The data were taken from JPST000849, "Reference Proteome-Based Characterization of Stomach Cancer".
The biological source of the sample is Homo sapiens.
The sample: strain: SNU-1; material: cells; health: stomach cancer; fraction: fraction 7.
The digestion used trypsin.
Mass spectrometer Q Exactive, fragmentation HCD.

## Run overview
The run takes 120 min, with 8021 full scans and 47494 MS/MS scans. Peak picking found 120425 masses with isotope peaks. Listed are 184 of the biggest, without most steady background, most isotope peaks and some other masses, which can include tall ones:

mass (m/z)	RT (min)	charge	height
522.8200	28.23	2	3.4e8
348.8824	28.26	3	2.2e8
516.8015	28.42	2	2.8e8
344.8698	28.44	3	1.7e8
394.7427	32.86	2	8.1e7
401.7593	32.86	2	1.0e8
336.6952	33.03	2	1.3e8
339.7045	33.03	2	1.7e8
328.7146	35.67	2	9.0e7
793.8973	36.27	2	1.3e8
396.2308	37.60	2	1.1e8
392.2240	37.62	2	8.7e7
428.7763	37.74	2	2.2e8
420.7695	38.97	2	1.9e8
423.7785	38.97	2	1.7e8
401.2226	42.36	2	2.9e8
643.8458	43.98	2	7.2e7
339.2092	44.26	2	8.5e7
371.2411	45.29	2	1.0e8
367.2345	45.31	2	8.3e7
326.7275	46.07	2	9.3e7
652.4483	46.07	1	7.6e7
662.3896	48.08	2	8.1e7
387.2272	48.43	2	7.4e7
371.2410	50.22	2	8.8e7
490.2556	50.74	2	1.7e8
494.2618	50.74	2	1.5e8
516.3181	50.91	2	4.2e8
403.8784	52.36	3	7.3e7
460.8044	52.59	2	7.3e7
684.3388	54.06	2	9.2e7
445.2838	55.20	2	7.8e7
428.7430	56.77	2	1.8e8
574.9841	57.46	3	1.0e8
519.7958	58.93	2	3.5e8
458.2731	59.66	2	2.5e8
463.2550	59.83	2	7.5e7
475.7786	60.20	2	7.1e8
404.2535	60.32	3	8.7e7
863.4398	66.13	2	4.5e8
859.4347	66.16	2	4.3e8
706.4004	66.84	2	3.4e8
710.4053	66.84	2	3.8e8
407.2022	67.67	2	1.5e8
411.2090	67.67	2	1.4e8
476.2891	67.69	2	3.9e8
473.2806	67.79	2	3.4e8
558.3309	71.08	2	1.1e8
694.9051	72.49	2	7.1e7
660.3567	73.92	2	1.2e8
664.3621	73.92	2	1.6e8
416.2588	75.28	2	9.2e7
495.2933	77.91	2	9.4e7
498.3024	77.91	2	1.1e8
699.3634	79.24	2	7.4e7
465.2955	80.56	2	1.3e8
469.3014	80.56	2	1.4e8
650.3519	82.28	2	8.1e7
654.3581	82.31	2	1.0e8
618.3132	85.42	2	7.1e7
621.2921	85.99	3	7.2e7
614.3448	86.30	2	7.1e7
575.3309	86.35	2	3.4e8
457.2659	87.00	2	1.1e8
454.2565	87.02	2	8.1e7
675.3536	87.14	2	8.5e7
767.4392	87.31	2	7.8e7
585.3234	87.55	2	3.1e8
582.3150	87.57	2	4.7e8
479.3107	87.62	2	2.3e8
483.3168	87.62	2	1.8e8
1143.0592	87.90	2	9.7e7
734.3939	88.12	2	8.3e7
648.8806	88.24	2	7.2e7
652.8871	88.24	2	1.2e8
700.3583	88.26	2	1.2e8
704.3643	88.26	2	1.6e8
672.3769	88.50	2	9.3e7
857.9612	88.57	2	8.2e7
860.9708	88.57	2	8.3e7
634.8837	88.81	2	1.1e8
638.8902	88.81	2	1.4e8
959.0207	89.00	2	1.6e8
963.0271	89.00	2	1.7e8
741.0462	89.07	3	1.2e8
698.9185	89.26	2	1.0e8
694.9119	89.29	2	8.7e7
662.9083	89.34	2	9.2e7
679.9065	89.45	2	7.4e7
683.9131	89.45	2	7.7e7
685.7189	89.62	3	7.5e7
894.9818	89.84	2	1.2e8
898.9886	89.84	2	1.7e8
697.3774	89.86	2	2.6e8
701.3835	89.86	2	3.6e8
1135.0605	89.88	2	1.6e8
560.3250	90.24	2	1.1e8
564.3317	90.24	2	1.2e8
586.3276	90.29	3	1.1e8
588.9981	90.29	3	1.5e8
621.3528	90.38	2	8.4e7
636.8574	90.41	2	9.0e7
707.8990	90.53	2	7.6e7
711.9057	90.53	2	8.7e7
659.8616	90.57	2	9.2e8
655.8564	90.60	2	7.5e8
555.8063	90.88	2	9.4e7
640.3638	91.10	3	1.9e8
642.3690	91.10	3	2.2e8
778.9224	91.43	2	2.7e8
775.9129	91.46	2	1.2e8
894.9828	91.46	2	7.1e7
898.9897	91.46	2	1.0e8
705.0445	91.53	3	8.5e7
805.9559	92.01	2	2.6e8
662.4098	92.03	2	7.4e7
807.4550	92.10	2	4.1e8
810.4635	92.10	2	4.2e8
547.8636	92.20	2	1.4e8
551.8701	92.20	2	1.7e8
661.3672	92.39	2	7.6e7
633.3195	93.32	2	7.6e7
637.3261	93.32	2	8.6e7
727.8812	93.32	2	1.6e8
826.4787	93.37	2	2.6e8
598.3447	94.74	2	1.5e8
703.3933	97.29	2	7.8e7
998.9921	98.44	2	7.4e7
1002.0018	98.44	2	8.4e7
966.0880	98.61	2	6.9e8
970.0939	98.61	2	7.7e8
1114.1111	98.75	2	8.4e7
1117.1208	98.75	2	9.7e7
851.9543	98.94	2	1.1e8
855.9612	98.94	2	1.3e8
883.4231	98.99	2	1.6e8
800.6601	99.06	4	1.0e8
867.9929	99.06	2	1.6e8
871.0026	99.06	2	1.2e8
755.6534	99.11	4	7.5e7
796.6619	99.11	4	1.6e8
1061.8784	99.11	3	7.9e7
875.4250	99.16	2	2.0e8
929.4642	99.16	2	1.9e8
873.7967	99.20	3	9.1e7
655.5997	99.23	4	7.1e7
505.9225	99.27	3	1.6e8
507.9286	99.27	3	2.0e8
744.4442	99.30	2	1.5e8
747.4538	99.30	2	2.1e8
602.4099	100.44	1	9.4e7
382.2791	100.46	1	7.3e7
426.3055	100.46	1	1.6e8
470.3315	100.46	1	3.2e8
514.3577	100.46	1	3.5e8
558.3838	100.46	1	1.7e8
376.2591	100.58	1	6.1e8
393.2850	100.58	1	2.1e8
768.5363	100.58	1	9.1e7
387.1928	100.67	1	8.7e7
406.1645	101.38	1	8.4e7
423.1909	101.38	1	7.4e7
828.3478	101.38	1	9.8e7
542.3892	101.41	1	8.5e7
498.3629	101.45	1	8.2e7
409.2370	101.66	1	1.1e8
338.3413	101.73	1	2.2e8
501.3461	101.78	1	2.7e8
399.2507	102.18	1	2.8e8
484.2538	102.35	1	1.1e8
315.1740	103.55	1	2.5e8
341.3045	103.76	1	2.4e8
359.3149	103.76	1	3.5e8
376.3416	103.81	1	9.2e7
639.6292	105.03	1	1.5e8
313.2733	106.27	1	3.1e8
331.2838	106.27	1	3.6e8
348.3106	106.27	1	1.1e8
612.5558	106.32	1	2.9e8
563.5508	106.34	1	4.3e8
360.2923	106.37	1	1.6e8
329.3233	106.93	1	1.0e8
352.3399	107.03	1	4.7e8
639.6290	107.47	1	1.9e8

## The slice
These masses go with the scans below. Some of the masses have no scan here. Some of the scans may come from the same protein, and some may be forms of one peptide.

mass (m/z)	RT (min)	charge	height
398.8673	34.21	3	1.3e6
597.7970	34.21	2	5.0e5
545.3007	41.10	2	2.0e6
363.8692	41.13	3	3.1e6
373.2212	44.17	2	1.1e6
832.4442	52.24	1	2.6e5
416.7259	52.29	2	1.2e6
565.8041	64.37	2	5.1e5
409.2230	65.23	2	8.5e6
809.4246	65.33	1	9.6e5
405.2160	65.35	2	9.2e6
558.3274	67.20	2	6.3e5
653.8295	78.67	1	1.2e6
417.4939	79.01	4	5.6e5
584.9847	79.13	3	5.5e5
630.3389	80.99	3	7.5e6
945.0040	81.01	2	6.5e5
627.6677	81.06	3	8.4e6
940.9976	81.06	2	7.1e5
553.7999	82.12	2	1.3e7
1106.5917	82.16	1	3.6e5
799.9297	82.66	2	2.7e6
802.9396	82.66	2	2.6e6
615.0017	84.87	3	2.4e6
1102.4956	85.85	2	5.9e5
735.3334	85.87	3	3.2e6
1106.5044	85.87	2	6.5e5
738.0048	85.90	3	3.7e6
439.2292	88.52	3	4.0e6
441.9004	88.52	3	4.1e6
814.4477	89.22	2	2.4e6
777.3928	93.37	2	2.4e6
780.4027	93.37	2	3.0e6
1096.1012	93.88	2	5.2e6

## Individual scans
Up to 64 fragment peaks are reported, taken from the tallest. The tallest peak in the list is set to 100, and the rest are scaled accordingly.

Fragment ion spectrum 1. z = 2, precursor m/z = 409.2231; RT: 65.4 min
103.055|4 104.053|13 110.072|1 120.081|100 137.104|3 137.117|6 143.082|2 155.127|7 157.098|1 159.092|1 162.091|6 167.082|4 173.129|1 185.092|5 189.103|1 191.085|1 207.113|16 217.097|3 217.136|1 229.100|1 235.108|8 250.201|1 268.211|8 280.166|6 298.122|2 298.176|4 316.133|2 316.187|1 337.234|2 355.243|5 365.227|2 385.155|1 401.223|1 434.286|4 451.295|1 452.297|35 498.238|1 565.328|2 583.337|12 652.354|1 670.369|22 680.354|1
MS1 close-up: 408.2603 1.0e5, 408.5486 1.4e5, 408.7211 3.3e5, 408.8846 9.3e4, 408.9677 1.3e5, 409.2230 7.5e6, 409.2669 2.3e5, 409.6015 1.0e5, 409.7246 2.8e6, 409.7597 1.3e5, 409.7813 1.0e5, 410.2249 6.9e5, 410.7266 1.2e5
Interpreted peaks:
155.127  y1 +K(+8)
268.211  y2 +L
355.243  y3 +S
452.297  y4 +P
583.337  y5 +M
670.369  y6 +S
235.108  b2 +FS
137.117  y1-H2O
250.201  y2-H2O
337.234  y3-H2O
434.286  y4-H2O
565.328  y5-H2O
652.354  y6-H2O
217.097  b2-H2O
207.113  a2
157.098  int(PS-CO)
167.082  int(PS-H2O)
185.092  int(PS)
229.100  int(MP)
280.166  int(PSL-H2O)
298.122  int(SMP-H2O)
298.176  int(PSL)
316.133  int(SMP)
104.053  immonium M
120.081  immonium F
Leading candidate: FSMPSLK(+8)
How sure: 99%
Runners-up: none close
Protein: Neuroblast differentiation-associated protein AHNAK (AHNAK, Q09666)

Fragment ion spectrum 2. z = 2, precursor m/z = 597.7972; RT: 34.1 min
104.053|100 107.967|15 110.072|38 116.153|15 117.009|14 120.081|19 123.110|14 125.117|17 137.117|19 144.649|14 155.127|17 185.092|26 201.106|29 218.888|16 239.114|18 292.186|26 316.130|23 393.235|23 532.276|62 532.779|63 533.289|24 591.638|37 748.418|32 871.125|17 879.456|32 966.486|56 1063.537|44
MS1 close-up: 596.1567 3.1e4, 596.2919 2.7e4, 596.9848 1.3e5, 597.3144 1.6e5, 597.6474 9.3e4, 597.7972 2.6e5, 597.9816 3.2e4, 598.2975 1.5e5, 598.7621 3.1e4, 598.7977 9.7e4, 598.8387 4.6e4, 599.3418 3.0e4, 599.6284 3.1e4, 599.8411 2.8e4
Interpreted peaks:
155.127  y1 +K(+8)
292.186  y2 +H
393.235  y3 +T
748.418  y6 +NIQ
879.456  y7 +M
966.486  y8 +S
1063.537  y9 +P
532.276  y9^2+
316.130  b3 +MPS
137.117  y1-H2O
201.106  a2
185.092  int(PS)
239.114  int(TH)
104.053  immonium M
110.072  immonium H
532.779  y9^2+ iso1
Leading candidate: MPSMNIQTHK(+8)
How sure: 99%
Runners-up: none close
Protein: Neuroblast differentiation-associated protein AHNAK (AHNAK, Q09666)

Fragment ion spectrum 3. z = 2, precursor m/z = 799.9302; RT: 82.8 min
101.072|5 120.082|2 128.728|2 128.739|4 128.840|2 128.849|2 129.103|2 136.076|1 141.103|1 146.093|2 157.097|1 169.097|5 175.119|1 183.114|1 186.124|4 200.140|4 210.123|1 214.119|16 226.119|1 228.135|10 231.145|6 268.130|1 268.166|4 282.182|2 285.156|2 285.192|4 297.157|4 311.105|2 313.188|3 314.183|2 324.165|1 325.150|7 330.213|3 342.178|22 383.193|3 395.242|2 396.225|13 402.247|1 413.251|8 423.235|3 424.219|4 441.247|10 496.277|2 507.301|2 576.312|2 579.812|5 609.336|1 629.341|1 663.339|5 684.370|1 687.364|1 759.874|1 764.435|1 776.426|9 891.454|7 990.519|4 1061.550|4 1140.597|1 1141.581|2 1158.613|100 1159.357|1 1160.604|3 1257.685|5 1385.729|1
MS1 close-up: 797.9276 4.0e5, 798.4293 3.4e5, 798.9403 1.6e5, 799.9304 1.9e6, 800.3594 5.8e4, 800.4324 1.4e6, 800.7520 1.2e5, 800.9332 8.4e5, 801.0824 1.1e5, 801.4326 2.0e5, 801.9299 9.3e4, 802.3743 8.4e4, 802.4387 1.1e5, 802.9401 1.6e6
Interpreted peaks:
175.119  y1 +R
402.247  y4 +LGG
576.312  y6 +SS
663.339  y7 +S
776.426  y8 +I
891.454  y9 +D
990.519  y10 +V
1061.550  y11 +A
1158.613  y12 +P
579.812  y12^2+
1257.685  y13 +V
629.341  y13^2+
1385.729  y14 +Q
214.119  b3 +GGV
342.178  b4 +Q
441.247  b5 +V
609.336  b7 +PA
1140.597  y12-H2O
1141.581  y12-NH3
684.370  y14-H2O^2+
324.165  b4-H2O
325.150  b4-NH3
423.235  b5-H2O
424.219  b5-NH3
186.124  a3
314.183  a4
413.251  a5
129.103  int(GV-CO)
141.103  int(PA-CO)
157.097  int(GV)
169.097  int(PA)
200.140  int(VQ-CO)
228.135  int(VQ)
268.166  int(VPA)
285.156  int(GVQ)
383.193  int(PAVD)
396.225  int(QVPA)
496.277  int(PAVDI)
101.072  immonium Q
Leading candidate: GGVQVPAVDISSSLGGR
How sure: 99%
Runners-up: none close
Protein: Neuroblast differentiation-associated protein AHNAK (AHNAK, Q09666)

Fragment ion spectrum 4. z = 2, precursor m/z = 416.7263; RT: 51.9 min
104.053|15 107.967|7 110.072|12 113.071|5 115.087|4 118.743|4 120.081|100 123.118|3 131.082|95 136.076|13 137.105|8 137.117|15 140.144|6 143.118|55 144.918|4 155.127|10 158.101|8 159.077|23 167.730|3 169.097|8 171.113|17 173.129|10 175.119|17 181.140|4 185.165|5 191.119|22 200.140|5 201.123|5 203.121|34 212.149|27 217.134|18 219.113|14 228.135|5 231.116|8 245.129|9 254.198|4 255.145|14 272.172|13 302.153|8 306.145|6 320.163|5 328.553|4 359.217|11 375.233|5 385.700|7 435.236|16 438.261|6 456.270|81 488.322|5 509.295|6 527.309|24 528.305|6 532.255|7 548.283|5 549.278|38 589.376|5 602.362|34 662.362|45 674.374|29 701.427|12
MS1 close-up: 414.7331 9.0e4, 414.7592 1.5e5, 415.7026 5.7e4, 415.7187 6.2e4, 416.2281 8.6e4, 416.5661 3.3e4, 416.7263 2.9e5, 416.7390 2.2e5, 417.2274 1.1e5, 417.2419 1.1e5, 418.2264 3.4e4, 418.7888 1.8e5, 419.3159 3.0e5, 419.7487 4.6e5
Interpreted peaks:
155.127  y1 +K(+8)
212.149  y2 +G
359.217  y3 +F
456.270  y4 +P
527.309  y5 +A
674.374  y6 +F
159.077  b2 +SA
306.145  b3 +F
137.117  y1-H2O
438.261  y4-H2O
131.082  a2
169.097  int(AP)
191.119  int(AF-CO)
217.134  int(PF-CO)
219.113  int(AF)
245.129  int(PF)
120.081  immonium F
Leading candidate: SAFAPFGK(+8)
How sure: 99%
Runners-up: none close
Protein: Nucleolysin TIAR (TIAL1, Q01085)

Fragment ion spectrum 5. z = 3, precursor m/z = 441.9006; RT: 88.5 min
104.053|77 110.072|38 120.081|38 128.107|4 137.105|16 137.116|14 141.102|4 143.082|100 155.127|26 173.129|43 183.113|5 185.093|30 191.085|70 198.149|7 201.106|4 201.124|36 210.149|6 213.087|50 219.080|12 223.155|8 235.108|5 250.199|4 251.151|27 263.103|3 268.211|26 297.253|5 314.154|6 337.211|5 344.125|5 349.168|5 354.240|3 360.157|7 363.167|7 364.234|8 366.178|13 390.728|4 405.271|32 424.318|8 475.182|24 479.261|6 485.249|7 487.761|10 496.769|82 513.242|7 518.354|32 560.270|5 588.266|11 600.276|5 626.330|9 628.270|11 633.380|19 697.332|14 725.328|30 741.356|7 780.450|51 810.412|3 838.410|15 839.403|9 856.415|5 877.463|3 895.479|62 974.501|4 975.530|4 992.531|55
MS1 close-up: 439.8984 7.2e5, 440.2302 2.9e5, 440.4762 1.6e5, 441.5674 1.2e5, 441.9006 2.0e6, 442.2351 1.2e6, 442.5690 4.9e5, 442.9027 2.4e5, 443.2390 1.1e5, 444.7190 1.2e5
Interpreted peaks:
155.127  y1 +K(+8)
268.211  y2 +L
405.271  y3 +H
518.354  y4 +L
633.380  y5 +D
780.450  y6 +F
390.728  y6^2+
895.479  y7 +D
992.531  y8 +P
496.769  y8^2+
201.124  b2 +IS
137.116  y1-H2O
250.199  y2-H2O
877.463  y7-H2O
487.761  y8-H2O^2+
183.113  b2-H2O
314.154  b3-H2O
173.129  a2
185.093  int(PD-CO)
191.085  int(SM-CO)
213.087  int(PD)
219.080  int(SM)
223.155  int(LH-CO)
235.108  int(DF-CO)
251.151  int(LH)
263.103  int(DF)
344.125  int(MPD)
360.157  int(PDF)
364.234  int(LHL)
366.178  int(DLH)
475.182  int(PDFD)
479.261  int(DLHL)
513.242  int(FDLH)
588.266  int(PDFDL)
725.328  int(PDFDLH)
104.053  immonium M
110.072  immonium H
120.081  immonium F
Leading candidate: ISMPDFDLHLK(+8)
How sure: 99%
Runners-up: none close
Protein: Neuroblast differentiation-associated protein AHNAK (AHNAK, Q09666)

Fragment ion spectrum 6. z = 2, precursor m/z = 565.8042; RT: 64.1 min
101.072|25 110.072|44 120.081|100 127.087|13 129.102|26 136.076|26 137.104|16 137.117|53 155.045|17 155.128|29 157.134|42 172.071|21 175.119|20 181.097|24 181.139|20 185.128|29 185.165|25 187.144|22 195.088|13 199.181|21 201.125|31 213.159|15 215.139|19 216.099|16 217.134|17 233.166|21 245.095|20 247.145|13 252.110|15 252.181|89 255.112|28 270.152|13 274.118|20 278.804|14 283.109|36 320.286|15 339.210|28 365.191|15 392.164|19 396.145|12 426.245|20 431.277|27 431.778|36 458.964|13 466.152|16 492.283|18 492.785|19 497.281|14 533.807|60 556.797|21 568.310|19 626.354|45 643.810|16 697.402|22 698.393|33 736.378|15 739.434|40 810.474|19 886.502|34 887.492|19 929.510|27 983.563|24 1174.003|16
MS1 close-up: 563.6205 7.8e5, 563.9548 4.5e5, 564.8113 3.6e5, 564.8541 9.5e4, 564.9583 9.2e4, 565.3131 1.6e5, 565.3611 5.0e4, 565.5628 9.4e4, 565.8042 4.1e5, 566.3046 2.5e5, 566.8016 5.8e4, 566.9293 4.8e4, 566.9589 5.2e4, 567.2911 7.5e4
Interpreted peaks:
155.128  y1 +K(+8)
252.181  y2 +P
339.210  y3 +S
426.245  y4 +S
626.354  y6 +SI
739.434  y7 +L
886.502  y8 +F
983.563  y9 +P
492.283  y9^2+
245.095  b2 +M(ox)P
392.164  b3 +F
137.117  y1-H2O
181.097  b2-CH4SO
533.807  prec-CH4SO^2+
556.797  prec-H2O^2+
120.081  immonium F
492.785  y9^2+ iso1
Leading candidate: M(ox)PFLSISSPK(+8)
How sure: 99%
Runners-up: none close
Protein: Neuroblast differentiation-associated protein AHNAK (AHNAK, Q09666)

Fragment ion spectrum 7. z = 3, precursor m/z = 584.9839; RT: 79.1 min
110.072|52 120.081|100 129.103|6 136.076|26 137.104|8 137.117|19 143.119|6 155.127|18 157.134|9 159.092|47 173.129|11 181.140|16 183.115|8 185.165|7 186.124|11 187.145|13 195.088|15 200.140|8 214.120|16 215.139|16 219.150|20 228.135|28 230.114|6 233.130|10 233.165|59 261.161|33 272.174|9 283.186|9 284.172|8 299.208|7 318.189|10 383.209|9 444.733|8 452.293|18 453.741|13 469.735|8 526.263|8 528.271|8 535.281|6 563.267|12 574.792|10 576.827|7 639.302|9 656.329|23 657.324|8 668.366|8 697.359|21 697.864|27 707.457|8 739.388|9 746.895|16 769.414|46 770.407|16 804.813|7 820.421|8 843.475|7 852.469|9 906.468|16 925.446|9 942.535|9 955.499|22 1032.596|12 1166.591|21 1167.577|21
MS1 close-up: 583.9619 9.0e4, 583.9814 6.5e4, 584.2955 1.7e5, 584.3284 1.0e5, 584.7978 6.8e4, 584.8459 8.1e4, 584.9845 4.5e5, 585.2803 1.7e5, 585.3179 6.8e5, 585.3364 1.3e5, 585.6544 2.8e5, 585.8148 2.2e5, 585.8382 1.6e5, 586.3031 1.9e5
Interpreted peaks:
181.140  y1 +R(+6)
452.293  y4 +ASL
668.366  y6 +TD
769.414  y7 +T
906.468  y8 +H
453.741  y8^2+
1166.591  y10 +PY
697.359  y13^2+ +GGL
746.895  y14^2+ +V
820.421  y15^2+ +F
261.161  b2 +IF
444.733  y8-H2O^2+
526.263  y9-H2O^2+
574.792  y10-H2O^2+
233.165  a2
214.120  int(VGG)
228.135  int(GGL)
110.072  immonium H
120.081  immonium F
136.076  immonium Y
697.864  y13^2+ iso1
Leading candidate: IFVGGLPYHTTDASLR(+6)
How sure: 99%
Runners-up: none close
Protein: RNA-binding protein 24 (RBM24, Q9BX46) (or a close relative)

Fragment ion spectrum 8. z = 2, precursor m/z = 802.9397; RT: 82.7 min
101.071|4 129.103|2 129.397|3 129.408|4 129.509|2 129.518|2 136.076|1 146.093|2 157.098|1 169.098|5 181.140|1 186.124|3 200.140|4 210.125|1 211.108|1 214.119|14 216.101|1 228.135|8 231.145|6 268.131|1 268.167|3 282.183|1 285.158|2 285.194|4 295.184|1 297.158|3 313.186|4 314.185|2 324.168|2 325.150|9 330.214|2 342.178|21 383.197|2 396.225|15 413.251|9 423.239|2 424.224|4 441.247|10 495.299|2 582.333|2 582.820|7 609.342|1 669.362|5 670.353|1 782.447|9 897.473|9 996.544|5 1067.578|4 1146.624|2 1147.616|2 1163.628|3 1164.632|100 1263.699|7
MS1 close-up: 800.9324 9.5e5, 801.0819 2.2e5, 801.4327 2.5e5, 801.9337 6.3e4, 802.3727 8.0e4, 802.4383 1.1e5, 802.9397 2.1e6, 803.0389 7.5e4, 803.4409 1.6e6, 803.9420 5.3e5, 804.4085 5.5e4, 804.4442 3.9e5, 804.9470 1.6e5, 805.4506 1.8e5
Against scan 3, the neutral mass is about 6.02 Da heavier. The peaks in common include that scan's b3, b4, b5 and b7. Moved by the same mass: that scan's y1 to 181.140, y6 to 582.333, y7 to 669.362, y8 to 782.447, y9 to 897.473.
Interpreted peaks:
181.140  y1 +R(+6)
295.184  y3 +GG
495.299  y5 +SL
582.333  y6 +S
669.362  y7 +S
782.447  y8 +I
897.473  y9 +D
996.544  y10 +V
1067.578  y11 +A
1164.632  y12 +P
582.820  y12^2+
1263.699  y13 +V
214.119  b3 +GGV
342.178  b4 +Q
441.247  b5 +V
609.342  b7 +PA
1146.624  y12-H2O
1147.616  y12-NH3
324.168  b4-H2O
325.150  b4-NH3
423.239  b5-H2O
424.224  b5-NH3
186.124  a3
314.185  a4
413.251  a5
129.103  int(GV-CO)
157.098  int(GV)
169.098  int(PA)
200.140  int(VQ-CO)
228.135  int(VQ)
268.167  int(VPA)
285.158  int(GVQ)
396.225  int(QVPA)
101.071  immonium Q
Leading candidate: GGVQVPAVDISSSLGGR(+6)
How sure: 99%
Runners-up: none close
Protein: Neuroblast differentiation-associated protein AHNAK (AHNAK, Q09666)

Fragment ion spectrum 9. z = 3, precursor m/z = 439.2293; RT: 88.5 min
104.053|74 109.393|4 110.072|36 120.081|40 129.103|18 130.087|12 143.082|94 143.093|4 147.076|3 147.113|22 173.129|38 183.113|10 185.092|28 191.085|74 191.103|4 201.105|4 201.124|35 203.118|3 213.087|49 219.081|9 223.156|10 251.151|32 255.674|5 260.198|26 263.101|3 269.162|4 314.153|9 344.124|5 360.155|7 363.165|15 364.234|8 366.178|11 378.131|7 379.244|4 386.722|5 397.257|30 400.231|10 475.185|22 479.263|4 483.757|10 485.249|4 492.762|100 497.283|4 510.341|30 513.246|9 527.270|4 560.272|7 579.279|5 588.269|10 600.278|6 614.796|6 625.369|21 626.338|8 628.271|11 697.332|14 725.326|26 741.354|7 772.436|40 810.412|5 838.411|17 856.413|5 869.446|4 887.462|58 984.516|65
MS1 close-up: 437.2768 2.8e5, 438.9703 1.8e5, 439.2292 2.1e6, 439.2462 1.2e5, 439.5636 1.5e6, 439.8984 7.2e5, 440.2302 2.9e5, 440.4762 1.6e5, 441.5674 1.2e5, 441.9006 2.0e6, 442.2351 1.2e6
Relative to scan 5, this peptide measures about 8.01 Da lighter. Shared peaks include scan 5's b2. Moved by the same mass: scan 5's y1 to 147.113, y2 to 260.198, y3 to 397.257, y4 to 510.341, y5 to 625.369.
Interpreted peaks:
147.113  y1 +K
260.198  y2 +L
397.257  y3 +H
510.341  y4 +L
255.674  y4^2+
625.369  y5 +D
772.436  y6 +F
386.722  y6^2+
887.462  y7 +D
984.516  y8 +P
492.762  y8^2+
201.124  b2 +IS
129.103  y1-H2O
130.087  y1-NH3
379.244  y3-H2O
869.446  y7-H2O
483.757  y8-H2O^2+
183.113  b2-H2O
314.153  b3-H2O
173.129  a2
185.092  int(PD-CO)
191.085  int(SM-CO)
213.087  int(PD)
219.081  int(SM)
223.156  int(LH-CO)
251.151  int(LH)
263.101  int(DF)
360.155  int(PDF)
364.234  int(LHL)
366.178  int(DLH)
378.131  int(DFD)
475.185  int(PDFD)
479.263  int(DLHL)
513.246  int(FDLH)
588.269  int(PDFDL)
725.326  int(PDFDLH)
104.053  immonium M
110.072  immonium H
120.081  immonium F
Leading candidate: ISMPDFDLHLK
How sure: 99%
Runners-up: none close
Protein: Neuroblast differentiation-associated protein AHNAK (AHNAK, Q09666)

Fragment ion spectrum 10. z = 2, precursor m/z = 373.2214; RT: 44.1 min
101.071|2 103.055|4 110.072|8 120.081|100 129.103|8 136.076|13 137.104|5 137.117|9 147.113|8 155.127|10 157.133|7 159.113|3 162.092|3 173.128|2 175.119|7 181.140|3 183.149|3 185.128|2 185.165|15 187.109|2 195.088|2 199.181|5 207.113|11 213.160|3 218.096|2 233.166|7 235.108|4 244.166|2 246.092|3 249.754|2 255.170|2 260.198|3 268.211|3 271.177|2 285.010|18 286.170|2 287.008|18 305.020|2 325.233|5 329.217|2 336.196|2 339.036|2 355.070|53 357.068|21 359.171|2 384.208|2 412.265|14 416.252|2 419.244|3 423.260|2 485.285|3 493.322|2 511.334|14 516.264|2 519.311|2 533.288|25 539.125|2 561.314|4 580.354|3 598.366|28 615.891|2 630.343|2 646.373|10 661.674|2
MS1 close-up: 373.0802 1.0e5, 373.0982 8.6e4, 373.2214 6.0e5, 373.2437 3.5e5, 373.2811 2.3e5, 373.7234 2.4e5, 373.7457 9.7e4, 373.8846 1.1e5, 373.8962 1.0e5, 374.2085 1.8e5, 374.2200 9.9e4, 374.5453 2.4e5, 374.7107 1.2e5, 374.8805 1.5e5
Interpreted peaks:
155.127  y1 +K(+8)
268.211  y2 +L
325.233  y3 +G
412.265  y4 +S
511.334  y5 +V
598.366  y6 +S
235.108  b2 +FS
137.117  y1-H2O
493.322  y5-H2O
580.354  y6-H2O
207.113  a2
120.081  immonium F
Leading candidate: FSVSGLK(+8)
How sure: 99%
Runners-up: none close
Protein: Neuroblast differentiation-associated protein AHNAK (AHNAK, Q09666) (or a close relative)

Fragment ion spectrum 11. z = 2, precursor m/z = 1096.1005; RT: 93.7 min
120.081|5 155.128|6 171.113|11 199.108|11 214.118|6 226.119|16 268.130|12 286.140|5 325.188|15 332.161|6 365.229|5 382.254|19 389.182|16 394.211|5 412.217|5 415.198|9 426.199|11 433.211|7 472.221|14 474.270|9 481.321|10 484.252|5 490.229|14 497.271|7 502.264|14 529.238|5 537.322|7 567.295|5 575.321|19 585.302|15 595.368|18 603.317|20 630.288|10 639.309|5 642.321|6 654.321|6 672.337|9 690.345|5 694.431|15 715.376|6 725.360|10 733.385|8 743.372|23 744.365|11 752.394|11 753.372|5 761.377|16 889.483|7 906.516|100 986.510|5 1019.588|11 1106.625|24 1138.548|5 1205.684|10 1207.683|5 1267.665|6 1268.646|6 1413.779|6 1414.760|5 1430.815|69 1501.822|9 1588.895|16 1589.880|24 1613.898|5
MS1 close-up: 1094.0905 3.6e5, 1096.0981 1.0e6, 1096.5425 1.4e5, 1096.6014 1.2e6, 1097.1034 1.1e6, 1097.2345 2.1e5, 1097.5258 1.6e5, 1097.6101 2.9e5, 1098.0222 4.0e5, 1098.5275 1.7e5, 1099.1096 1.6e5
Interpreted peaks:
155.128  y1 +K(+8)
382.254  y3 +NL
481.321  y4 +V
595.368  y5 +N
694.431  y6 +V
906.516  y8 +PD
1019.588  y9 +I
1106.625  y10 +S
1205.684  y11 +V
1430.815  y13 +PQ
1501.822  y14 +A
1588.895  y15 +S
199.108  b2 +TP
286.140  b3 +S
433.211  b4 +F
490.229  b5 +G
603.317  b6 +I
690.345  b7 +S
761.377  b8 +A
986.510  b10 +PQ
365.229  y3-NH3
889.483  y8-NH3
1413.779  y13-NH3
268.130  b3-H2O
415.198  b4-H2O
472.221  b5-H2O
585.302  b6-H2O
672.337  b7-H2O
743.372  b8-H2O
1267.665  b13-H2O
1268.646  b13-NH3
171.113  a2
575.321  a6
733.385  a8
214.118  int(VN)
226.119  int(PQ)
325.188  int(PQV)
332.161  int(PSF)
389.182  int(PSFG)
412.217  int(PQVS)
426.199  int(PDVN)
502.264  int(PSFGI)
639.309  int(PDVNVN)
120.081  immonium F
Leading candidate: TPSFGISAPQVSIPDVNVNLK(+8)
How sure: 99%
Runners-up: none close
Protein: Neuroblast differentiation-associated protein AHNAK (AHNAK, Q09666)

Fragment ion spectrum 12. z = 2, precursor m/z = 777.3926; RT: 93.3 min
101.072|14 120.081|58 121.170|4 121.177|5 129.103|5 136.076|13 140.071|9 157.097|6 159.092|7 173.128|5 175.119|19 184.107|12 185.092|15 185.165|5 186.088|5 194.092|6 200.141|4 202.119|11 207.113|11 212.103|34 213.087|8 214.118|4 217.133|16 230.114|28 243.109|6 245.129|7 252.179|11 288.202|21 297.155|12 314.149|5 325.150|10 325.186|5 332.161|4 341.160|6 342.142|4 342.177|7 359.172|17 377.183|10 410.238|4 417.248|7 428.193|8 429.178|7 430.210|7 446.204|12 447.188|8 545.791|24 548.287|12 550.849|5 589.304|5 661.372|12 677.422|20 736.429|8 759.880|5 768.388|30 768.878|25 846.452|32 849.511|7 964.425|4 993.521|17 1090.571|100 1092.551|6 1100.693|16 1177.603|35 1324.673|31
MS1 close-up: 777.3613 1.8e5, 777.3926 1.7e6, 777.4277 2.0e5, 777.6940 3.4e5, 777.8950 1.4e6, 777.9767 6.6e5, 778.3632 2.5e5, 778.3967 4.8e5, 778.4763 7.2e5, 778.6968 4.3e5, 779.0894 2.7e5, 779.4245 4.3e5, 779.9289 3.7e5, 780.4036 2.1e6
Interpreted peaks:
175.119  y1 +R
288.202  y2 +I
417.248  y3 +E
548.287  y4 +M
661.372  y5 +I
846.452  y7 +GQ
993.521  y8 +F
1090.571  y9 +P
545.791  y9^2+
1177.603  y10 +S
589.304  y10^2+
1324.673  y11 +F
230.114  b2 +QT
377.183  b3 +F
212.103  b2-H2O
213.087  b2-NH3
359.172  b3-H2O
446.204  b4-H2O
447.188  b4-NH3
101.072  a1
202.119  a2
768.388  prec-H2O^2+
768.878  prec-NH3^2+
157.097  int(SP-CO)
185.092  int(SP)
186.088  int(GQ)
217.133  int(PF-CO)
245.129  int(PF)
314.149  int(FSP-H2O)
332.161  int(FSP)
430.210  int(PFGQ)
120.081  immonium F
Leading candidate: QTFSPFGQIMEIR
How sure: 99%
Runners-up: none close
Protein: Nucleolysin TIAR (TIAL1, Q01085) (or a close relative)

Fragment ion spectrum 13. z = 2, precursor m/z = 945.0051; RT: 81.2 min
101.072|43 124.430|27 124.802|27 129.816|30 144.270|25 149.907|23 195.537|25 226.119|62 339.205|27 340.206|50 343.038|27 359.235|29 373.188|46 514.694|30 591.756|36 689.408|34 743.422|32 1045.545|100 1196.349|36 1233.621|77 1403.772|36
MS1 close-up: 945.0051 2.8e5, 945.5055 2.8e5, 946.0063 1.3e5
Interpreted peaks:
340.206  y3 +NAK(+8)
689.408  y6 +LHV
1045.545  y10
1233.621  y12 +ST
339.205  b3 +LPQ
743.422  b7
373.188  int(PQF)
101.072  immonium Q
Leading candidate: LPQFGISTPGSDLHVNAK(+8)
How sure: 90%
Runners-up: none close
Protein: Neuroblast differentiation-associated protein AHNAK (AHNAK, Q09666)

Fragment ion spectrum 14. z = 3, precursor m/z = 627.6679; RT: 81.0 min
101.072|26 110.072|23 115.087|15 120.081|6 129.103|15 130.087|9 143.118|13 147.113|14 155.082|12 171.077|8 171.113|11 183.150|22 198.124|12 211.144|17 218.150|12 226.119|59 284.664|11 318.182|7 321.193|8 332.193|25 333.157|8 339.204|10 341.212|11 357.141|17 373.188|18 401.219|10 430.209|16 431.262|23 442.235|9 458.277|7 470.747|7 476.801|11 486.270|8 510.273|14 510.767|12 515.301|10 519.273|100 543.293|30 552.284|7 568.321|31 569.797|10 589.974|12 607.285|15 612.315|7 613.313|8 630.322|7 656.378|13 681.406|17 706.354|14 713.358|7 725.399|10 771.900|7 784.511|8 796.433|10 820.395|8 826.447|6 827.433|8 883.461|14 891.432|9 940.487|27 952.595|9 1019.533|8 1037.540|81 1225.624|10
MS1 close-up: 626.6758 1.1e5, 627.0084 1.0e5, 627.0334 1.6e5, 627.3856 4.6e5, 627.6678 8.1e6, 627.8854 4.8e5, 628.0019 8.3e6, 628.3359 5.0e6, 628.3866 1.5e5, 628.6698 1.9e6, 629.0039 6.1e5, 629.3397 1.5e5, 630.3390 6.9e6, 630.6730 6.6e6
Relative to scan 13, the neutral mass is about 8.01 Da lighter. The peaks in common include scan 13's b3. Shifted by that mass: scan 13's y3 to 332.193, y6 to 681.406, y10 to 1037.540, y12 to 1225.624.
Interpreted peaks:
147.113  y1 +K
218.150  y2 +A
332.193  y3 +N
431.262  y4 +V
568.321  y5 +H
284.664  y5^2+
681.406  y6 +L
796.433  y7 +D
883.461  y8 +S
442.235  y8^2+
940.487  y9 +G
470.747  y9^2+
1037.540  y10 +P
519.273  y10^2+
569.797  y11^2+ +T
1225.624  y12 +S
613.313  y12^2+
771.900  y15^2+ +FGI
589.974  y17^3+ +PQ
211.144  b2 +LP
339.204  b3 +Q
486.270  b4 +F
543.293  b5 +G
656.378  b6 +I
129.103  y1-H2O
130.087  y1-NH3
1019.533  y10-H2O
510.273  y10-H2O^2+
321.193  b3-H2O
725.399  b7-H2O
826.447  b8-H2O
827.433  b8-NH3
183.150  a2
458.277  a4
515.301  a5
143.118  int(GI-CO)
155.082  int(PG)
171.113  int(GI)
198.124  int(PQ-CO)
226.119  int(PQ)
318.182  int(FGI)
333.157  int(QFG)
357.141  int(PGSD)
373.188  int(PQF)
430.209  int(PQFG)
607.285  int(PGSDLH)
630.322  int(PQFGIS)
101.072  immonium Q
110.072  immonium H
120.081  immonium F
Leading candidate: LPQFGISTPGSDLHVNAK
How sure: 99%
Runners-up: none close
Protein: Neuroblast differentiation-associated protein AHNAK (AHNAK, Q09666)

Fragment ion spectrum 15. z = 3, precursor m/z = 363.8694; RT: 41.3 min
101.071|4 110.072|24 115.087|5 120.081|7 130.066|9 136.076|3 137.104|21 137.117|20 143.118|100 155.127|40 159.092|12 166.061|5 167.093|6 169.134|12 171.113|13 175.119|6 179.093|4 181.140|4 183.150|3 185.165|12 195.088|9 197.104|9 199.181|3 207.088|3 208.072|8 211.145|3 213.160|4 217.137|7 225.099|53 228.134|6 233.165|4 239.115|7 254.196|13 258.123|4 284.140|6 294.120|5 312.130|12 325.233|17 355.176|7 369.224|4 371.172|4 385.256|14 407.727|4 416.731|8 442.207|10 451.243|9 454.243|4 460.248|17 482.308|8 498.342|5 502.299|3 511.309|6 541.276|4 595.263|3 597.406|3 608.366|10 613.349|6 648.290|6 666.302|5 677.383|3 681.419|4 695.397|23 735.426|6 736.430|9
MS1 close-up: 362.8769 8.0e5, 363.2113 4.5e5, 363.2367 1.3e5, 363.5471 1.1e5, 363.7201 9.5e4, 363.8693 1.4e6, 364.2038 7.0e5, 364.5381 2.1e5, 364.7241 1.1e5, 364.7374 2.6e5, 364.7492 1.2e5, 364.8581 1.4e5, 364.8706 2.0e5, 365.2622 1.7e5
Interpreted peaks:
155.127  y1 +K(+8)
254.196  y2 +V
325.233  y3 +A
511.309  y4 +W
608.366  y5 +P
695.397  y6 +S
416.731  y7^2+ +H
460.248  y8^2+ +S
171.113  b2 +GL
137.117  y1-H2O
677.383  y6-H2O
407.727  y7-H2O^2+
451.243  y8-H2O^2+
143.118  a2
197.104  int(SH-CO)
207.088  int(SH-H2O)
225.099  int(SH)
258.123  int(WA)
284.140  int(PW)
294.120  int(SHS-H2O)
312.130  int(SHS)
355.176  int(PWA)
371.172  int(SPW)
442.207  int(SPWA)
454.243  int(PWAV)
110.072  immonium H
159.092  immonium W
Leading candidate: GLSHSPWAVK(+8)
How sure: 99%
Runners-up: none close
Protein: Lymphokine-activated killer T-cell-originated protein kinase (PBK, Q96KB5)

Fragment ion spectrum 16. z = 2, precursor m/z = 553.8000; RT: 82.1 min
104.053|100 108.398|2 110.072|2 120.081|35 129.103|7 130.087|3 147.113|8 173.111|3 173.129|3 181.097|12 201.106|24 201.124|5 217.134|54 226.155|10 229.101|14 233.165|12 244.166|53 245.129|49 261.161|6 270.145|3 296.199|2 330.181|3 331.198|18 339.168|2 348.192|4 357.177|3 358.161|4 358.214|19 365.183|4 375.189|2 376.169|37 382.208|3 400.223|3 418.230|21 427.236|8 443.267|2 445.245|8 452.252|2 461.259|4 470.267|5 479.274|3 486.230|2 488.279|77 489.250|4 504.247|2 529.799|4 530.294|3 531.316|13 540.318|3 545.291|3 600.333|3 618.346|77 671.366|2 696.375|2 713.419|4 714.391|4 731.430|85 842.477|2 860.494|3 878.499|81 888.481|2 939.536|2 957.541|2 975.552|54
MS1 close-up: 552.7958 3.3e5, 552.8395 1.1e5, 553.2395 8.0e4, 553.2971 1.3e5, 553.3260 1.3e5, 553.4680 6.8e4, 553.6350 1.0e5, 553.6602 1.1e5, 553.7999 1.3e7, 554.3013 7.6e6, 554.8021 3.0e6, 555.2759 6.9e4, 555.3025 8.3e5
Interpreted peaks:
147.113  y1 +K
244.166  y2 +P
331.198  y3 +S
418.230  y4 +S
531.316  y5 +I
618.346  y6 +S
731.430  y7 +L
878.499  y8 +F
975.552  y9 +P
488.279  y9^2+
229.101  b2 +MP
376.169  b3 +F
489.250  b4 +L
129.103  y1-H2O
130.087  y1-NH3
226.155  y2-H2O
400.223  y4-H2O
600.333  y6-H2O
713.419  y7-H2O
860.494  y8-H2O
957.541  y9-H2O
479.274  y9-H2O^2+
358.161  b3-H2O
671.366  b6-H2O
201.106  a2
461.259  a4
545.291  prec-NH3^2+
173.129  int(LS-CO)
201.124  int(LS)
217.134  int(PF-CO)
233.165  int(FL-CO)
245.129  int(PF)
261.161  int(FL)
330.181  int(FLS-H2O)
348.192  int(FLS)
358.214  int(PFL)
375.189  int(SISS)
445.245  int(PFLS)
104.053  immonium M
120.081  immonium F
Leading candidate: MPFLSISSPK
How sure: 99%
Runners-up: none close
Protein: Neuroblast differentiation-associated protein AHNAK (AHNAK, Q09666)

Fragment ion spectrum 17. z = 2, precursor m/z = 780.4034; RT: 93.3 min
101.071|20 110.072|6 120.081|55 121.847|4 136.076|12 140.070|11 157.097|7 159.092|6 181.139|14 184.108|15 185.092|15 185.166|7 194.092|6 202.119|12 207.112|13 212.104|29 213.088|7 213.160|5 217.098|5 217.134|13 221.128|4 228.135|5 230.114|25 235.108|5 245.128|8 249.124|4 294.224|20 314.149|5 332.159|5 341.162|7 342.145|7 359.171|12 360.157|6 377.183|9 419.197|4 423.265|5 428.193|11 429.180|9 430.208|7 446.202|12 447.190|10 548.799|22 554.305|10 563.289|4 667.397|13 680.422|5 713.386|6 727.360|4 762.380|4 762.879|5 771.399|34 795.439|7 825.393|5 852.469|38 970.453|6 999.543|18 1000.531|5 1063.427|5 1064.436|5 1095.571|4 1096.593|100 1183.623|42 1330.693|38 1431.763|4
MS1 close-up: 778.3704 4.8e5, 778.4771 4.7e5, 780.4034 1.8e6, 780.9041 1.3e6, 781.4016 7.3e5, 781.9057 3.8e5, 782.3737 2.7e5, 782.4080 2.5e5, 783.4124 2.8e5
Compared with scan 12, the neutral mass is about 6.02 Da heavier. Recurring here: that scan's b2 and b3. Moved by the same mass: that scan's y1 to 181.139, y2 to 294.224, y3 to 423.265, y4 to 554.305, y5 to 667.397.
Interpreted peaks:
181.139  y1 +R(+6)
294.224  y2 +I
423.265  y3 +E
554.305  y4 +M
667.397  y5 +I
795.439  y6 +Q
852.469  y7 +G
999.543  y8 +F
1096.593  y9 +P
548.799  y9^2+
1183.623  y10 +S
1330.693  y11 +F
230.114  b2 +QT
377.183  b3 +F
212.104  b2-H2O
213.088  b2-NH3
359.171  b3-H2O
360.157  b3-NH3
446.202  b4-H2O
447.190  b4-NH3
101.071  a1
202.119  a2
771.399  prec-H2O^2+
157.097  int(SP-CO)
185.092  int(SP)
207.112  int(FS-CO)
217.098  int(FS-H2O)
217.134  int(PF-CO)
221.128  int(TF-CO)
235.108  int(FS)
245.128  int(PF)
249.124  int(TF)
314.149  int(FSP-H2O)
332.159  int(FSP)
430.208  int(PFGQ)
120.081  immonium F
Leading candidate: QTFSPFGQIMEIR(+6)
How sure: 99%
Runners-up: none close
Protein: Nucleolysin TIAR (TIAL1, Q01085) (or a close relative)

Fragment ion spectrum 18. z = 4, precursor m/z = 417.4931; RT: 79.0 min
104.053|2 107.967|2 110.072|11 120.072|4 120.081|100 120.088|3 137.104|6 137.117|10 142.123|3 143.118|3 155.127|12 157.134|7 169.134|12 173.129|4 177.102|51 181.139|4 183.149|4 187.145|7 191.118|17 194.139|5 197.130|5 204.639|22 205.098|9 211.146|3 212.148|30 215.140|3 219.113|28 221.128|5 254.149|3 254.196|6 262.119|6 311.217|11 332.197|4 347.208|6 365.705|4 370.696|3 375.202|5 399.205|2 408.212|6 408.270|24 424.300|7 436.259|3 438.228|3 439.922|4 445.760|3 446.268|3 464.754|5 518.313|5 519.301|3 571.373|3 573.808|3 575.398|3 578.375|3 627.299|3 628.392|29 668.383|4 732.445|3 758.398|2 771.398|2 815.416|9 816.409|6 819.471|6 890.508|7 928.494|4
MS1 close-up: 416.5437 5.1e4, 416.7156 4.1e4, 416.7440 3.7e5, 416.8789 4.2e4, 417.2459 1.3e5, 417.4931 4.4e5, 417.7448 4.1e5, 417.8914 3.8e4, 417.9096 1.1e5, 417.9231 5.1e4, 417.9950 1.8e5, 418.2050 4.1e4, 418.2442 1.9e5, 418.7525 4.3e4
Interpreted peaks:
155.127  y1 +K(+8)
212.148  y2 +G
311.217  y3 +V
408.270  y4 +P
204.639  y4^2+
578.375  y6 +GL
668.383  y13^2+
219.113  b2 +FA
332.197  b3 +L
438.228  b8^2+
573.808  b11^2+ +TLG
137.117  y1-H2O
194.139  y2-H2O
191.118  a2
169.134  int(PV-CO)
183.149  int(LP-CO)
187.145  int(TL-CO)
197.130  int(PV)
211.146  int(LP)
215.140  int(TL)
254.149  int(PVG)
110.072  immonium H
120.081  immonium F
Leading candidate: FALPTAHHTLGLPVGK(+8)
How sure: 99%
Runners-up: none close
Protein: NADH-cytochrome b5 reductase 1 (CYB5R1, Q9UHQ9)

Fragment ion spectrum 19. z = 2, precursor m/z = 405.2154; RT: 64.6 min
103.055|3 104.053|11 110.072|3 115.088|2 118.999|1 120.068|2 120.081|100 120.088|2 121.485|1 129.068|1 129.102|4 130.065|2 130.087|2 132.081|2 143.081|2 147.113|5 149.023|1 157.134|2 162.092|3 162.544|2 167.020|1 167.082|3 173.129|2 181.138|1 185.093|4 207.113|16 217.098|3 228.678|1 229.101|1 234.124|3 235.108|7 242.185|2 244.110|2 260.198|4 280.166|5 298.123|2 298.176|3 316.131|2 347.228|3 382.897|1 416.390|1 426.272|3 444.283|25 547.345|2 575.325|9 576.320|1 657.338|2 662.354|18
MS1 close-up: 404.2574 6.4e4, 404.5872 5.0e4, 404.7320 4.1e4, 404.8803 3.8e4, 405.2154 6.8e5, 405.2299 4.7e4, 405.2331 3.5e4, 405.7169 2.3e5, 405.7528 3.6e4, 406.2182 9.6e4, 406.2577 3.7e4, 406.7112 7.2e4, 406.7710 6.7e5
Compared with scan 1, this peptide measures about 8.02 Da lighter. Recurring here: that scan's b2. Moved by the same mass: that scan's y1 to 147.113, y2 to 260.198, y3 to 347.228, y4 to 444.283, y5 to 575.325.
Interpreted peaks:
147.113  y1 +K
260.198  y2 +L
347.228  y3 +S
444.283  y4 +P
575.325  y5 +M
662.354  y6 +S
235.108  b2 +FS
129.102  y1-H2O
130.087  y1-NH3
242.185  y2-H2O
426.272  y4-H2O
217.098  b2-H2O
207.113  a2
167.082  int(PS-H2O)
185.093  int(PS)
229.101  int(MP)
280.166  int(PSL-H2O)
298.123  int(SMP-H2O)
298.176  int(PSL)
316.131  int(SMP)
104.053  immonium M
120.081  immonium F
Leading candidate: FSMPSLK
How sure: 99%
Runners-up: none close
Protein: Neuroblast differentiation-associated protein AHNAK (AHNAK, Q09666)

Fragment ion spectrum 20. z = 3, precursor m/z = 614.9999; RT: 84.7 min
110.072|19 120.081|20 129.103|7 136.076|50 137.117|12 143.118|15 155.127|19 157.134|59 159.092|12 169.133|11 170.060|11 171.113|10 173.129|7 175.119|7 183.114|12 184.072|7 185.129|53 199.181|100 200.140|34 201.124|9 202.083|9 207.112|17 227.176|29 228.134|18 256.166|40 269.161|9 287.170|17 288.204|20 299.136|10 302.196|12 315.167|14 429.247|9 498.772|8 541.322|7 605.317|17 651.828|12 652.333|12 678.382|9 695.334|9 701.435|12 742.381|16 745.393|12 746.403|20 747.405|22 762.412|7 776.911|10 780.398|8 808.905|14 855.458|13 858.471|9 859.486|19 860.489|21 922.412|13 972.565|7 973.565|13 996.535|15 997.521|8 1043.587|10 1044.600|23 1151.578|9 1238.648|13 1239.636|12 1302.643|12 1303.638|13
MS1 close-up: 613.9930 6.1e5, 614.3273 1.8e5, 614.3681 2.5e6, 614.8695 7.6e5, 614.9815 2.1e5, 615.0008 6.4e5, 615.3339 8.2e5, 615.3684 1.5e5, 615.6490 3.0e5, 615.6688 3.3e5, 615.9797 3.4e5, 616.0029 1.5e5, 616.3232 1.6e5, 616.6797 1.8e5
Interpreted peaks:
155.127  y1 +K(+8)
302.196  y2 +F
605.317  y5 +GM(ox)V
742.381  y6 +H
855.458  y7 +L
1302.643  y12
651.828  y12^2+
780.398  y15^2+ +SGI
808.905  y16^2+ +G
227.176  b2 +IL
541.322  b6
1238.648  b13
137.117  y1-H2O
678.382  y6-CH4SO
776.911  y16-CH4SO^2+
762.412  b16-H2O^2+
199.181  a2
184.072  int(GSG-H2O)
202.083  int(GSG)
315.167  int(LGSG)
110.072  immonium H
120.081  immonium F
652.333  y12^2+ iso1
1303.638  y12 iso1
Leading candidate: ILGSGISSSSVLHGM(ox)VFK(+8)
How sure: 90%
Runners-up: none close
Protein: T-complex protein 1 subunit theta (CCT8, P50990)

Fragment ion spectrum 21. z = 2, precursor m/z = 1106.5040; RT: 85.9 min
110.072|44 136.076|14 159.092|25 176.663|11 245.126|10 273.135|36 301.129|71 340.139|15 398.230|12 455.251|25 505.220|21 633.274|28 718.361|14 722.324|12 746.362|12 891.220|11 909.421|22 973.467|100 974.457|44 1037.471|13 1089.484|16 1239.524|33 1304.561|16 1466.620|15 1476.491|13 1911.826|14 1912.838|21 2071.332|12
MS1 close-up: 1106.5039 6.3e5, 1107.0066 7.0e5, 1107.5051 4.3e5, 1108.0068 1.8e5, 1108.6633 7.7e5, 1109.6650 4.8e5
Interpreted peaks:
398.230  y3 +GWK(+8)
455.251  y4 +G
973.467  y9
1466.620  y13
301.129  b2 +HY
505.220  b4 +GF
633.274  b5 +Q
746.362  b6 +L
909.421  b7 +Y
1037.471  b8 +Q
1239.524  b10 +SD
340.139  b3-H2O
273.135  a2
110.072  immonium H
136.076  immonium Y
159.092  immonium W
Leading candidate: HYGFQLYQSDPSGNYGGWK(+8)
How sure: 99%
Runners-up: none close
Protein: Proteasome subunit alpha type-4 (PSMA4, P25789)

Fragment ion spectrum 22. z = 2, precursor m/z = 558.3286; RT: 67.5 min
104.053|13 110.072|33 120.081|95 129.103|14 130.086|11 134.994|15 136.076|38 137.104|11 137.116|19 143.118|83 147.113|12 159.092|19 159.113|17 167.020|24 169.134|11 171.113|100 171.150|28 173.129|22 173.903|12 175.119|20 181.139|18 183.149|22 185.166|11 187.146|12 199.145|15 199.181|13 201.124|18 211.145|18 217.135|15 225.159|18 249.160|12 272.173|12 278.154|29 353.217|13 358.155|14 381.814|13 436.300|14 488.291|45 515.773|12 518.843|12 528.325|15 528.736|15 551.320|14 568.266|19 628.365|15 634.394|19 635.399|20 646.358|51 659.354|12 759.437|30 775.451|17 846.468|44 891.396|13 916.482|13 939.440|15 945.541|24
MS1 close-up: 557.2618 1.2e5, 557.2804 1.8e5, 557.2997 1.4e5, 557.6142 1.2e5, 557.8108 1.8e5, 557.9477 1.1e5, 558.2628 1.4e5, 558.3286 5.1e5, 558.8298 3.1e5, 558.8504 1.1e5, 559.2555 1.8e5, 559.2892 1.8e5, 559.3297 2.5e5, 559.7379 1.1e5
Interpreted peaks:
147.113  y1 +K
278.154  y2 +M
488.291  y4 +PI
646.358  y6 +GT
759.437  y7 +L
846.468  y8 +S
945.541  y9 +V
171.113  b2 +VA
628.365  b7
129.103  y1-H2O
130.086  y1-NH3
143.118  a2
104.053  immonium M
Leading candidate: VAVSLGTPIMK
How sure: 99%
Runners-up: none close
Protein: Protein ECT2 (ECT2, Q9H8V3)

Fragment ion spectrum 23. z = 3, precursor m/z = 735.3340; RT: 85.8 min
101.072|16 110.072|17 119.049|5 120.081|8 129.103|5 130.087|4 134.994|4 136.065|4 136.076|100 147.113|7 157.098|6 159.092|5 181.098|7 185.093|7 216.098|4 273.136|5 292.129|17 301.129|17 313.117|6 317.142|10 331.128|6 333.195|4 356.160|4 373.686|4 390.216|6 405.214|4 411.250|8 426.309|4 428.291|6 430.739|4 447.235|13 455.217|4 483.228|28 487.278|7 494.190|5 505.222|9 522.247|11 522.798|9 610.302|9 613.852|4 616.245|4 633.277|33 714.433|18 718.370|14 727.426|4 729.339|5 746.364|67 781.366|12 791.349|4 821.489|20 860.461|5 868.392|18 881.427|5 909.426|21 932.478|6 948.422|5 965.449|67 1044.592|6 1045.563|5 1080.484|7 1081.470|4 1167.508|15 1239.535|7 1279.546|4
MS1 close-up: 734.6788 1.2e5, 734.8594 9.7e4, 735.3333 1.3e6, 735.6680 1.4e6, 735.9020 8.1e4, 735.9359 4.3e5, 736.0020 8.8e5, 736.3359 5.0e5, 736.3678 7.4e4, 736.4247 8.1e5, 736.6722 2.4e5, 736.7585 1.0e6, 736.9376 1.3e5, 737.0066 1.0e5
Against scan 21, the neutral mass is about 8.01 Da lighter. The peaks in common include that scan's b2, b4, b5, b6, b7 and b10. Moved by the same mass: scan 21's y3 to 390.216, y4 to 447.235, y9 to 965.449.
Interpreted peaks:
147.113  y1 +K
333.195  y2 +W
390.216  y3 +G
447.235  y4 +G
610.302  y5 +Y
781.366  y7 +GN
868.392  y8 +S
965.449  y9 +P
483.228  y9^2+
1080.484  y10 +D
1167.508  y11 +S
301.129  b2 +HY
505.222  b4 +GF
633.277  b5 +Q
317.142  b5^2+
746.364  b6 +L
373.686  b6^2+
909.426  b7 +Y
455.217  b7^2+
1239.535  b10 +QSD
129.103  y1-H2O
130.087  y1-NH3
948.422  y9-NH3
616.245  b5-NH3
273.136  a2
718.370  a6
881.427  a7
729.339  prec-H2O^3+
157.098  int(PS-CO)
185.093  int(PS)
216.098  int(QS)
292.129  int(YQ)
313.117  int(QSD-H2O)
331.128  int(QSD)
356.160  int(PSGN)
405.214  int(QLY)
494.190  int(YQSD)
101.072  immonium Q
110.072  immonium H
120.081  immonium F
136.076  immonium Y
159.092  immonium W
Leading candidate: HYGFQLYQSDPSGNYGGWK
How sure: 99%
Runners-up: none close
Protein: Proteasome subunit alpha type-4 (PSMA4, P25789)

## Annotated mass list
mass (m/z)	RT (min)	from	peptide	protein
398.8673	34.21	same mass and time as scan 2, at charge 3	MPSMNIQTHK(+8)	AHNAK
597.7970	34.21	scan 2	MPSMNIQTHK(+8)	AHNAK
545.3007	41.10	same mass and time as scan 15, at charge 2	GLSHSPWAVK(+8)	PBK
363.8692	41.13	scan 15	GLSHSPWAVK(+8)	PBK
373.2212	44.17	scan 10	FSVSGLK(+8)	AHNAK (or a close relative)
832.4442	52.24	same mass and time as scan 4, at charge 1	SAFAPFGK(+8)	TIAL1
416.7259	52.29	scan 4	SAFAPFGK(+8)	TIAL1
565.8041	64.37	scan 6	M(ox)PFLSISSPK(+8)	AHNAK
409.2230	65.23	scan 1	FSMPSLK(+8)	AHNAK
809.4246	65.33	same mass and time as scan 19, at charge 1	FSMPSLK	AHNAK
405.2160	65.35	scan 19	FSMPSLK	AHNAK
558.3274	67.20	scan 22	VAVSLGTPIMK	ECT2
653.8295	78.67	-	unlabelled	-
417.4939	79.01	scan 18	FALPTAHHTLGLPVGK(+8)	CYB5R1
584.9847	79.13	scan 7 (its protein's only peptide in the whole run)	IFVGGLPYHTTDASLR(+6)	RBM24 (or a close relative) (rests on one peptide)
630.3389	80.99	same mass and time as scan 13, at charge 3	LPQFGISTPGSDLHVNAK(+8)	AHNAK
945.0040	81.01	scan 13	LPQFGISTPGSDLHVNAK(+8)	AHNAK
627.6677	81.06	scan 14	LPQFGISTPGSDLHVNAK	AHNAK
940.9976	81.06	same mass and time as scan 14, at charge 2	LPQFGISTPGSDLHVNAK	AHNAK
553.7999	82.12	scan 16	MPFLSISSPK	AHNAK
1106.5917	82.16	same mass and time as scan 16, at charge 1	MPFLSISSPK	AHNAK
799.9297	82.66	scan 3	GGVQVPAVDISSSLGGR	AHNAK
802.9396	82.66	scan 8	GGVQVPAVDISSSLGGR(+6)	AHNAK
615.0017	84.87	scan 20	ILGSGISSSSVLHGM(ox)VFK(+8)	CCT8
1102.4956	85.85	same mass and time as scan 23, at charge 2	HYGFQLYQSDPSGNYGGWK	PSMA4
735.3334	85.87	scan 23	HYGFQLYQSDPSGNYGGWK	PSMA4
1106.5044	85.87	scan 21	HYGFQLYQSDPSGNYGGWK(+8)	PSMA4
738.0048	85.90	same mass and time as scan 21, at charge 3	HYGFQLYQSDPSGNYGGWK(+8)	PSMA4
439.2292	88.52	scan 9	ISMPDFDLHLK	AHNAK
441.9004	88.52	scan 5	ISMPDFDLHLK(+8)	AHNAK
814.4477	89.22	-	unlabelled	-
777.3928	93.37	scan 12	QTFSPFGQIMEIR	TIAL1 (or a close relative)
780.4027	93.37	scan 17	QTFSPFGQIMEIR(+6)	TIAL1 (or a close relative)
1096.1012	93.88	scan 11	TPSFGISAPQVSIPDVNVNLK(+8)	AHNAK

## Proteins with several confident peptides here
- Scans 1, 2, 3, 5, 6, 8, 9, 10, 11, 13, 14, 16 and 19: 8 peptides of Neuroblast differentiation-associated protein AHNAK (AHNAK, Q09666). These scans cover residues 271-287, 1006-1012, 1569-1578, 2579-2589, 3405-3414, 3482-3488, 5184-5204 and 5408-5425 of its 5890 residues. 1 of the peptides could also come from a close relative.
- Scans 4, 12 and 17: 2 peptides of Nucleolysin TIAR (TIAL1, Q01085). These scans cover residues 115-122 and 223-235 of its 375 residues. 1 of the peptides could also come from a close relative.